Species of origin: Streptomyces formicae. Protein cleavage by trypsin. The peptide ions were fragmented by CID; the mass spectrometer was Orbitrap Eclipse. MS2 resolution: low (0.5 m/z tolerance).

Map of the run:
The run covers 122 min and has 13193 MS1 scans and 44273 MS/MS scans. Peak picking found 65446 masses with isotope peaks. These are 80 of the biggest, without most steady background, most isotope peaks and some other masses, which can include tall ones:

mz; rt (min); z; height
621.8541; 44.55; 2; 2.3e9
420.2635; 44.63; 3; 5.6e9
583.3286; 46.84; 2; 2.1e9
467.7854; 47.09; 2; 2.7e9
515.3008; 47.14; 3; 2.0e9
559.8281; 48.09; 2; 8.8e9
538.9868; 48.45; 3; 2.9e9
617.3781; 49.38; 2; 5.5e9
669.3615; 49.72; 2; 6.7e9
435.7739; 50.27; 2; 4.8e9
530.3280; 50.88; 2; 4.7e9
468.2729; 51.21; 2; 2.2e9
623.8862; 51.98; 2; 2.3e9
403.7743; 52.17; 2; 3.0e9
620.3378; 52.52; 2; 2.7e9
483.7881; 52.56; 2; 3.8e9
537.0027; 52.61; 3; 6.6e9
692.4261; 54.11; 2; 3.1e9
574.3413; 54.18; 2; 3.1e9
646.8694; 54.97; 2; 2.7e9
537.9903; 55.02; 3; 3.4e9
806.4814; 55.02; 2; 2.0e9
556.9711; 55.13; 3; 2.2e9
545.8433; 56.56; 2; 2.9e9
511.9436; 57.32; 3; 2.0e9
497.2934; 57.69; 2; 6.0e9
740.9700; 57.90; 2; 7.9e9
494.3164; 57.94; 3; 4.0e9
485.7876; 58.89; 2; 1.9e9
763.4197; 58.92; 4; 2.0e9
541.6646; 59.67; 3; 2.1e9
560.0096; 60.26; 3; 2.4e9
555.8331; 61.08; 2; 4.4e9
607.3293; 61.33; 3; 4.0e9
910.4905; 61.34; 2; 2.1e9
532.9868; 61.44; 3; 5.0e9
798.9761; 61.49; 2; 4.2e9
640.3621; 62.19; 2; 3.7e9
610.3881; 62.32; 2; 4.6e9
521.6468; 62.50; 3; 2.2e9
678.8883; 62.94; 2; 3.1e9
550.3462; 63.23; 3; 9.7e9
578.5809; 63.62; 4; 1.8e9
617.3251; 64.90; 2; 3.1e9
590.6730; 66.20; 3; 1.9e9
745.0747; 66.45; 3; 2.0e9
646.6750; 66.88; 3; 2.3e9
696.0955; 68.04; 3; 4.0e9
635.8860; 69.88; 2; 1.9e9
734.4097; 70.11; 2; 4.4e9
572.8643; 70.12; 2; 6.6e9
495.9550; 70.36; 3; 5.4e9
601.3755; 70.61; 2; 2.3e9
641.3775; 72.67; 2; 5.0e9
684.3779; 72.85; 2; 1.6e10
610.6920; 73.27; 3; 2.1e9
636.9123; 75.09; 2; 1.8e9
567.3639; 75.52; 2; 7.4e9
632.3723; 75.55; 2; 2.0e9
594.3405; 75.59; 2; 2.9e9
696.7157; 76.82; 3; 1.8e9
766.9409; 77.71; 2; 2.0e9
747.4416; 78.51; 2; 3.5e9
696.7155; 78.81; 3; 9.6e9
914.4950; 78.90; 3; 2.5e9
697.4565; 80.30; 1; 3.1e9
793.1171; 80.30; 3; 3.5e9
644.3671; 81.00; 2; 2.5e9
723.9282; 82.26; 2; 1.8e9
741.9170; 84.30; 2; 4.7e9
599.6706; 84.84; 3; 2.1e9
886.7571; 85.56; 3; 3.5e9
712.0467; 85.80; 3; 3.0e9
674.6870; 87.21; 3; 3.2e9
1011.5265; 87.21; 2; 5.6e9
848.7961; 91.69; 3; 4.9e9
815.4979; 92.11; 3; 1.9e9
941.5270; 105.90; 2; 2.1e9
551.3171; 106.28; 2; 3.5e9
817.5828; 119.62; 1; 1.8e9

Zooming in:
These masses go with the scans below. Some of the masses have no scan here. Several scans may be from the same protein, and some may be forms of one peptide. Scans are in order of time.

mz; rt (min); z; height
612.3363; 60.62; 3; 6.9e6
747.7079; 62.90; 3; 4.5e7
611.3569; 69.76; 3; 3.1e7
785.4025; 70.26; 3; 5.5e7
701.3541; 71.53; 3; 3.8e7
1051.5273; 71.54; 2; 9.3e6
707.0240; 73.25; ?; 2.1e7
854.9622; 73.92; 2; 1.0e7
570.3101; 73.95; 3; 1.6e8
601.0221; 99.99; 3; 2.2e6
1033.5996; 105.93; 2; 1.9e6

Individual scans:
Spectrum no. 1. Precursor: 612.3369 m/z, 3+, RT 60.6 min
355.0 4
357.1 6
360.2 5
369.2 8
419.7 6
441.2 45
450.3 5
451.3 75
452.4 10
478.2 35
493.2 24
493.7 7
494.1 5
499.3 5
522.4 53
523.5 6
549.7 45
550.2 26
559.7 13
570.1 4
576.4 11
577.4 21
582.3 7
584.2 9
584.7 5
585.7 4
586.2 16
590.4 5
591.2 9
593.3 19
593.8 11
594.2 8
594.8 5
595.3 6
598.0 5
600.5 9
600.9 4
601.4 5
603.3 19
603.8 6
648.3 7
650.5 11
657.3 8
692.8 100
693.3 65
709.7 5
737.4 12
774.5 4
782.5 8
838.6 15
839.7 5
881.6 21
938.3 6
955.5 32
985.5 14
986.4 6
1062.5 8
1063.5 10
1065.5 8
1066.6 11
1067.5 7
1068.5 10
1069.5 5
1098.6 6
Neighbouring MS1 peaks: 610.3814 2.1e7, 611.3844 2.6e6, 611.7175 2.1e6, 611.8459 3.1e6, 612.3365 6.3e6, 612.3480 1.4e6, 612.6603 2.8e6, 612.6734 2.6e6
Peak identities: 451.3 is y1 +K[+304.2071], 522.4 is y2 +A, 650.5 is y3 +Q, 737.4 is y4 +S, 369.2 is y4²⁺, 499.3 is y6²⁺ +FI, 419.7 is b5²⁺, 985.5 is b6 +F, 493.2 is b6²⁺, 1098.6 is b7 +I, 549.7 is b7²⁺, 593.3 is b8²⁺ +S, 657.3 is b9²⁺ +Q, 692.8 is b10²⁺ +A, 576.4 is y8-H2O²⁺, 452.4 is y1+i, 523.5 is y2+i, 986.4 is b6+i
Peptide: [+304.2071]-SC[+57.0215]NTAFISQAK[+304.2071] (0.99)

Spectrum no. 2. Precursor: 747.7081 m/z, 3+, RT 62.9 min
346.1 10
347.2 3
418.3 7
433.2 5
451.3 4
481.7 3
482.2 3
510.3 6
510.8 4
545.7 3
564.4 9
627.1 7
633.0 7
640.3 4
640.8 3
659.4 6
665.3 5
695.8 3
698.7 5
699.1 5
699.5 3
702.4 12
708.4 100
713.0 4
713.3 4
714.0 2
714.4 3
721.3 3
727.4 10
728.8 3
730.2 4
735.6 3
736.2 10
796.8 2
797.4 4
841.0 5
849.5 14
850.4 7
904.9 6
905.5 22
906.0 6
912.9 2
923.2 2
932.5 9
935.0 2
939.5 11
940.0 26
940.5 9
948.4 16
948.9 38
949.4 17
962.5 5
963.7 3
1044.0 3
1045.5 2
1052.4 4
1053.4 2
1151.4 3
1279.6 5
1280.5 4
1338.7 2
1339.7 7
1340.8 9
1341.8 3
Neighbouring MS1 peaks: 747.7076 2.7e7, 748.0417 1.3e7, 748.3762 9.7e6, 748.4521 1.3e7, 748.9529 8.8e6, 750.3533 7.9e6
Peak identities: 346.1 is y3 +PET, 433.2 is y4 +S, 1052.4 is y9, 1151.4 is y10 +V, 1279.6 is y12 +GA, 640.3 is y12²⁺, 418.3 is b1 +[+304.2071]-I, 735.6 is b4 +PYG, 849.5 is b6 +GG, 962.5 is b7 +I, 904.9 is b15²⁺, 948.9 is b16²⁺ +S, 708.4 is b18³⁺ +PE, 939.5 is b16-H2O²⁺, 850.4 is b6+i, 963.7 is b7+i, 1053.4 is y9+i, 1280.5 is y12+i
Peptide: [+304.2071]-IPYGGGIGAVEHHSESPET (0.99)

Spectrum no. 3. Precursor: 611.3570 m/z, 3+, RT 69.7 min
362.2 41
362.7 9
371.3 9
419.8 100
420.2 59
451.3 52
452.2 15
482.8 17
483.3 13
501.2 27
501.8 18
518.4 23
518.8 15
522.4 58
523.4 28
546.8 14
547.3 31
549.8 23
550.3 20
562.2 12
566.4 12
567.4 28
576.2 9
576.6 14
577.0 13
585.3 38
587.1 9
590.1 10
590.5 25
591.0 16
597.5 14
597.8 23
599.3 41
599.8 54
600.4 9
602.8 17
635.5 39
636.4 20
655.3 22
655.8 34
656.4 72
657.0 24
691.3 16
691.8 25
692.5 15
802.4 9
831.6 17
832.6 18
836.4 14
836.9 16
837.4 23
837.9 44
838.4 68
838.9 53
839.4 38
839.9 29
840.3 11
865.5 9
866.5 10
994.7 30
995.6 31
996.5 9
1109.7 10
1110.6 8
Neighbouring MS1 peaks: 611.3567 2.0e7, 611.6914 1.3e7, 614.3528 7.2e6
Peak identities: 451.3 is y1 +K[+304.2071], 522.4 is y2 +A, 635.5 is y3 +L, 831.6 is y5 +PV, 994.7 is y6 +Y, 1109.7 is y7 +D, 362.2 is b3²⁺ +[+304.2071]-RFD, 838.4 is b4 +D, 419.8 is b4²⁺, 501.2 is b5²⁺ +Y, 549.8 is b6²⁺ +P, 599.3 is b7²⁺ +V, 655.8 is b8²⁺ +L, 452.2 is y1+i, 636.4 is y3+i, 1110.6 is y7+i
Peptide: [+304.2071]-RFDDYPVLAK[+304.2071] (0.99)

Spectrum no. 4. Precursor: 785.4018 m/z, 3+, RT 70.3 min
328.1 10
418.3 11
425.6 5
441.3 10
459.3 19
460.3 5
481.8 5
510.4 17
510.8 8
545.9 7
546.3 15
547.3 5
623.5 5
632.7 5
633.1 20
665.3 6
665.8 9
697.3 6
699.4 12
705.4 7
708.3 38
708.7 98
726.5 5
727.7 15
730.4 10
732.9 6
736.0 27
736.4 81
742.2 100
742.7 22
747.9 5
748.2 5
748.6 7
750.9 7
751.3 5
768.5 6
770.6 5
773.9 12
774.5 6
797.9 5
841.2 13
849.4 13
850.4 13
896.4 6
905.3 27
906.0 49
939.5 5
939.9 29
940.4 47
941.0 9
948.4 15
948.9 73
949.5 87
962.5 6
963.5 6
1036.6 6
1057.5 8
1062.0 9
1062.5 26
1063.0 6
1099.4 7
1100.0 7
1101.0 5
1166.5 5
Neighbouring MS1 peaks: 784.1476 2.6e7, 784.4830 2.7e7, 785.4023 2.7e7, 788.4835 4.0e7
Compared with scan 2, the neutral mass is about 113.08 Da heavier. The peaks in common include that scan's b1, b6, b7, b15²⁺, b16²⁺ and b18³⁺. Shifted by that mass: scan 2's y3 to 459.3 (y4 here), y4 to 546.3 (y5 here).
Peak identities: 459.3 is y4, 546.3 is y5 +S, 1036.6 is y9, 633.1 is y11²⁺ +VE, 418.3 is b1 +[+304.2071]-I, 849.4 is b6, 962.5 is b7 +I, 905.3 is b15²⁺, 948.9 is b16²⁺ +S, 708.3 is b18³⁺ +PE, 441.3 is y4-H2O, 774.5 is b5-H2O, 460.3 is y4+i, 547.3 is y5+i
Peptide: [+304.2071]-IPYGGGIGAVEHHSESPETL (0.60)

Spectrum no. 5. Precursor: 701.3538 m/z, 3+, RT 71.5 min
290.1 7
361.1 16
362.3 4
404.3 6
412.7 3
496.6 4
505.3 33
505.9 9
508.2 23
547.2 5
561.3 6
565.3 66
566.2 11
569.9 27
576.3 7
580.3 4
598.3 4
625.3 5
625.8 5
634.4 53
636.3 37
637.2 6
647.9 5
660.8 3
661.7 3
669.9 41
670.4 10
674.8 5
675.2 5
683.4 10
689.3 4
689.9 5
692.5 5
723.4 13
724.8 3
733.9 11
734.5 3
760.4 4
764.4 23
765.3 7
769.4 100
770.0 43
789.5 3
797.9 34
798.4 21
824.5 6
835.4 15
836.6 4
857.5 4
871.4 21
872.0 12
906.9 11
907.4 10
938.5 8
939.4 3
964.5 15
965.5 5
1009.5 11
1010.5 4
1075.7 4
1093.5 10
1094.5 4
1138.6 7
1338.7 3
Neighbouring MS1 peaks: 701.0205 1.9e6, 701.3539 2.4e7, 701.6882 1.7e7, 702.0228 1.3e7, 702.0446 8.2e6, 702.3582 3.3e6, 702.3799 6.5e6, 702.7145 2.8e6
Peak identities: 290.1 is y2 +DR, 361.1 is y3 +A, 508.2 is y4 +F, 565.3 is y5 +G, 636.3 is y6 +A, 764.4 is y7 +Q, 835.4 is y8 +A, 964.5 is y9 +E, 1093.5 is y10 +E, 404.3 is b1 +[+304.2071]-V, 505.3 is b2 +T, 576.3 is b3 +A, 723.4 is b4 +F, 824.5 is b5 +T, 938.5 is b6 +N, 1009.5 is b7 +A, 1138.6 is b8 +E, 569.9 is b8²⁺, 634.4 is b9²⁺ +E, 1338.7 is b10 +A, 669.9 is b10²⁺, 733.9 is b11²⁺ +Q, 769.4 is b12²⁺ +A, 797.9 is b13²⁺ +G, 871.4 is b14²⁺ +F, 906.9 is b15²⁺ +A, 660.8 is b10-H2O²⁺, 760.4 is b12-H2O²⁺, 362.3 is y3+i, 566.2 is y5+i, 637.2 is y6+i, 765.3 is y7+i, 836.6 is y8+i, 939.4 is b6+i, 965.5 is y9+i, 1010.5 is b7+i, 1094.5 is y10+i
Peptide: [+304.2071]-VTAFTNAEEAQAGFADR (0.99)

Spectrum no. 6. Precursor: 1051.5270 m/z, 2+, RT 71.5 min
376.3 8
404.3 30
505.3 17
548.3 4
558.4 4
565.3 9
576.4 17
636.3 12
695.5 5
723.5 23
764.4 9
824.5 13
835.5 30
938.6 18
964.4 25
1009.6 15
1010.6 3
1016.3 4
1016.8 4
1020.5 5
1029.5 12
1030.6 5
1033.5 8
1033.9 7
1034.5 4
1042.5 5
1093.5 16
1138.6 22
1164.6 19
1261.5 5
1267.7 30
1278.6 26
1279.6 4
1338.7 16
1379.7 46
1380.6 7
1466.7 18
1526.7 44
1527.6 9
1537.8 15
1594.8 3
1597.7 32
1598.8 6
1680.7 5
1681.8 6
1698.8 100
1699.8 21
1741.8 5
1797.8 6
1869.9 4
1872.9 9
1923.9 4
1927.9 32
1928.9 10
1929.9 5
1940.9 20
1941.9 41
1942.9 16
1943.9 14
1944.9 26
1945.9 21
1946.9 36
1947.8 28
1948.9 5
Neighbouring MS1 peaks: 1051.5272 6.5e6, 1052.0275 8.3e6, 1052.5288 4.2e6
The same neutral mass as scan 5, in a different charge state and at about the same time. The peaks in common include scan 5's b8, b10, y5, y6, y7, y8, y9 and y10.
Peak identities: 565.3 is y5, 636.3 is y6 +A, 764.4 is y7 +Q, 835.5 is y8 +A, 964.4 is y9 +E, 1093.5 is y10 +E, 1164.6 is y11 +A, 1278.6 is y12 +N, 1379.7 is y13 +T, 1526.7 is y14 +F, 1597.7 is y15 +A, 1698.8 is y16 +T, 404.3 is b1 +[+304.2071]-V, 505.3 is b2 +T, 576.4 is b3 +A, 723.5 is b4 +F, 824.5 is b5 +T, 938.6 is b6 +N, 1009.6 is b7 +A, 1138.6 is b8 +E, 1267.7 is b9 +E, 1338.7 is b10 +A, 1466.7 is b11 +Q, 1537.8 is b12 +A, 1594.8 is b13 +G, 1741.8 is b14 +F, 1927.9 is b16 +AD, 1261.5 is y12-NH3, 1680.7 is y16-H2O, 1681.8 is y16-NH3, 558.4 is b3-H2O, 376.3 is a1, 695.5 is a4, 1042.5 is parent-H2O²⁺, 1010.6 is b7+i, 1279.6 is y12+i, 1380.6 is y13+i, 1527.6 is y14+i, 1598.8 is y15+i, 1699.8 is y16+i, 1928.9 is b16+i
Peptide: [+304.2071]-VTAFTNAEEAQAGFADR (0.99)

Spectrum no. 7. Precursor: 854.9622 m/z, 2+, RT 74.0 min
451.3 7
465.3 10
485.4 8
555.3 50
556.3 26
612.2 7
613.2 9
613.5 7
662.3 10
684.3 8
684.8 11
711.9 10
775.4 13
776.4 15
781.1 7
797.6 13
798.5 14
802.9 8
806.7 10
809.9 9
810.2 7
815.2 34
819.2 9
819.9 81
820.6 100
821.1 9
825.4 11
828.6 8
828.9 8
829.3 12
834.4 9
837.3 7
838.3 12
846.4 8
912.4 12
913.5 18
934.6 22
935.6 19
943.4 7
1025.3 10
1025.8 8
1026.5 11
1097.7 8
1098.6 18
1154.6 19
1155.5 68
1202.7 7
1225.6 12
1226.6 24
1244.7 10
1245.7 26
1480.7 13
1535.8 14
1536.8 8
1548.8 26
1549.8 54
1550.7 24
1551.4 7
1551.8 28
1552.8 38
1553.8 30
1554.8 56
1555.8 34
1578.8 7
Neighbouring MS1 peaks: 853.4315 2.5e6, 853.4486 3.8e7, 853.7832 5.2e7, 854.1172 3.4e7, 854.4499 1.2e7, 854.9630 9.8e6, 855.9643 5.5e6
Peak identities: 555.3 is y5, 684.3 is y6 +E, 797.6 is y7 +L, 934.6 is y8 +H, 1097.7 is y9 +Y, 1244.7 is y10 +F, 465.3 is b1 +[+304.2071]-C[+57.0215], 612.2 is b2 +F, 775.4 is b3 +Y, 912.4 is b4 +H, 1025.3 is b5 +L, 1154.6 is b6 +E, 1225.6 is b7 +A, 613.5 is b7²⁺, 1226.6 is y10-H2O
Peptide: [+304.2071]-C[+57.0215]FYHLEAPVLR (0.99)

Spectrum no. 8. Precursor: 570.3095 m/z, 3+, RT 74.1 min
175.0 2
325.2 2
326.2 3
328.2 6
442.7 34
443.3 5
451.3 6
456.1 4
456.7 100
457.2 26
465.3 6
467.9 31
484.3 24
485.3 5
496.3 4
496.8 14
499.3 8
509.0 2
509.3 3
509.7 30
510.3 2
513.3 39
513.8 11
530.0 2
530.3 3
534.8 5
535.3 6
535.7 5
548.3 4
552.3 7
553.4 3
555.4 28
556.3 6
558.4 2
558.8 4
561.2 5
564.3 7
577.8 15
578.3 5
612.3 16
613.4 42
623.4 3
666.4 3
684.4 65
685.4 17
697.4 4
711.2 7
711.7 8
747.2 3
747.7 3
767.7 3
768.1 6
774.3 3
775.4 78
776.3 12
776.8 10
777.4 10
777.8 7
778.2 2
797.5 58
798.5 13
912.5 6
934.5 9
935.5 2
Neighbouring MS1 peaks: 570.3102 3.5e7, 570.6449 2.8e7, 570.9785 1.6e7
Same neutral mass as scan 7, at another charge and at about the same time. Shared peaks include scan 7's b2, b3, b4, b7²⁺, y5, y6, y7 and y8.
Peak identities: 484.3 is y4, 555.4 is y5 +A, 684.4 is y6 +E, 797.5 is y7 +L, 934.5 is y8 +H, 467.9 is y8²⁺, 465.3 is b1 +[+304.2071]-C[+57.0215], 612.3 is b2 +F, 775.4 is b3 +Y, 912.5 is b4 +H, 456.7 is b4²⁺, 513.3 is b5²⁺ +L, 577.8 is b6²⁺ +E, 613.4 is b7²⁺ +A, 666.4 is y6-H2O, 485.3 is y4+i, 556.3 is y5+i, 685.4 is y6+i, 776.3 is b3+i, 798.5 is y7+i, 935.5 is y8+i
Peptide: [+304.2071]-C[+57.0215]FYHLEAPVLR (0.99)

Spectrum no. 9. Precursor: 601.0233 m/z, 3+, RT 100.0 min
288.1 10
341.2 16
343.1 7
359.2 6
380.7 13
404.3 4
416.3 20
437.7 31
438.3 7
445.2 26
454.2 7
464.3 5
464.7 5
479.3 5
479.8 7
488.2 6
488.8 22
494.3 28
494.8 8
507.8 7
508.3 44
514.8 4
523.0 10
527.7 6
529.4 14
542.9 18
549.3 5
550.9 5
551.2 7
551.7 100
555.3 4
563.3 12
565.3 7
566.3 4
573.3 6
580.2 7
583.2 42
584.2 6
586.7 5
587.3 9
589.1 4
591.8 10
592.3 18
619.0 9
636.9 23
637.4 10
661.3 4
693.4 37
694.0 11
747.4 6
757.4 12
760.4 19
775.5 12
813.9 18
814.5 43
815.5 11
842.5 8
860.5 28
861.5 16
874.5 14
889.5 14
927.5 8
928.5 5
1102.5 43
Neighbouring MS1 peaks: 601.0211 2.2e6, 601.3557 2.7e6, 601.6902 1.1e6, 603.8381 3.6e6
Peak identities: 288.1 is y2 +IR, 416.3 is y3 +Q, 529.4 is y4 +L, 814.5 is y7 +GDL, 927.5 is y8 +L, 464.3 is y8²⁺, 404.3 is b1 +[+304.2071]-V, 775.5 is b6, 874.5 is b7 +V, 437.7 is b7²⁺, 494.3 is b8²⁺ +L, 523.0 is b9²⁺ +G, 636.9 is b11²⁺ +DL, 693.4 is b12²⁺ +L, 813.9 is b14²⁺ +QI, 747.4 is a6, 815.5 is y7+i, 928.5 is y8+i
Peptide: [+304.2071]-VAGDAGVLGDLLQIR (0.90)

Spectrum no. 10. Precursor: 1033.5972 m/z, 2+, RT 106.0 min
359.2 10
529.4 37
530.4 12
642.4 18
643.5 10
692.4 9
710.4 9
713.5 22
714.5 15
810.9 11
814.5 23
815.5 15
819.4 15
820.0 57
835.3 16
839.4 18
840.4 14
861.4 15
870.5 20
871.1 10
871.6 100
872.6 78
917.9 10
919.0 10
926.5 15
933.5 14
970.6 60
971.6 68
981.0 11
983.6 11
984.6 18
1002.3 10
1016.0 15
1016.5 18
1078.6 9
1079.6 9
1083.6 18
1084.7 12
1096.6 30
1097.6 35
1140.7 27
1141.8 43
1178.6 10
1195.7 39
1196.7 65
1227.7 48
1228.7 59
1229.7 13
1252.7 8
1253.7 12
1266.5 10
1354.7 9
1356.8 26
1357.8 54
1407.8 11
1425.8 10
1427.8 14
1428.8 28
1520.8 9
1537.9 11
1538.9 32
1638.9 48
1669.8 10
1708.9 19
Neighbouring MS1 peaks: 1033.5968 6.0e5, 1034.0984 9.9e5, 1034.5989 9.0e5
Peak identities: 359.2 is y3 +ALR, 529.4 is y5 +GL, 642.4 is y6 +I, 713.5 is y7 +A, 814.5 is y8 +T, 871.6 is y9 +G, 970.6 is y10 +V, 1083.6 is y11 +I, 1140.7 is y12 +G, 1227.7 is y13 +S, 1356.8 is y14 +E, 1427.8 is y15 +A, 820.0 is y17²⁺ +PL, 870.5 is y18²⁺ +T, 710.4 is b7, 839.4 is b8 +E, 926.5 is b9 +S, 983.6 is b10 +G, 1096.6 is b11 +I, 1195.7 is b12 +V, 1252.7 is b13 +G, 1537.9 is b16 +TAI, 692.4 is b7-H2O, 1078.6 is b11-H2O, 530.4 is y5+i, 815.5 is y8+i, 1084.7 is y11+i
Peptide: VIDTPLAESGIVGTAIGLALR (0.99)

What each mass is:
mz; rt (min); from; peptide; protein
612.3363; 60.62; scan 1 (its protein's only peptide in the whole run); [+304.2071]-SC[+57.0215]NTAFISQAK[+304.2071]; Cell division protein FtsI [Peptidoglycan synthetase] (A0A291QA78) (rests on one peptide)
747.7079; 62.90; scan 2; [+304.2071]-IPYGGGIGAVEHHSESPET; Pyruvate dehydrogenase E1 component beta subunit (A0A291QC07)
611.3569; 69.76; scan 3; [+304.2071]-RFDDYPVLAK[+304.2071]; Putative iron-regulated membrane protein, Iron-uptake factor PiuB (A0A291QLU1)
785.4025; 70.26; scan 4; [+304.2071]-IPYGGGIGAVEHHSESPETL (uncertain); Pyruvate dehydrogenase E1 component beta subunit (A0A291QC07), if the peptide is right
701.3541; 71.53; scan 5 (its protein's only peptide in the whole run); [+304.2071]-VTAFTNAEEAQAGFADR; ThiJ/PfpI family protein (A0A291Q1V6) (rests on one peptide)
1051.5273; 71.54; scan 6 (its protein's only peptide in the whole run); [+304.2071]-VTAFTNAEEAQAGFADR; ThiJ/PfpI family protein (A0A291Q1V6) (rests on one peptide)
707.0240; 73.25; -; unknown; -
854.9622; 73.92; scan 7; [+304.2071]-C[+57.0215]FYHLEAPVLR; Pyruvate dehydrogenase E1 component beta subunit (A0A291QC07)
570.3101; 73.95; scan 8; [+304.2071]-C[+57.0215]FYHLEAPVLR; Pyruvate dehydrogenase E1 component beta subunit (A0A291QC07)
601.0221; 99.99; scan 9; [+304.2071]-VAGDAGVLGDLLQIR; N-succinyl-L,L-diaminopimelate aminotransferase alternative (A0A291QEM9)
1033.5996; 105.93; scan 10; VIDTPLAESGIVGTAIGLALR; Pyruvate dehydrogenase E1 component beta subunit (A0A291QC07)

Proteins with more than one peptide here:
- Scans 2, 7, 8 and 10: 3 peptides of Pyruvate dehydrogenase E1 component beta subunit (KY5_4134, A0A291QC07). These scans cover residues 55-75, 119-137 and 282-292 of its 326 residues. Scan 4 may belong here too.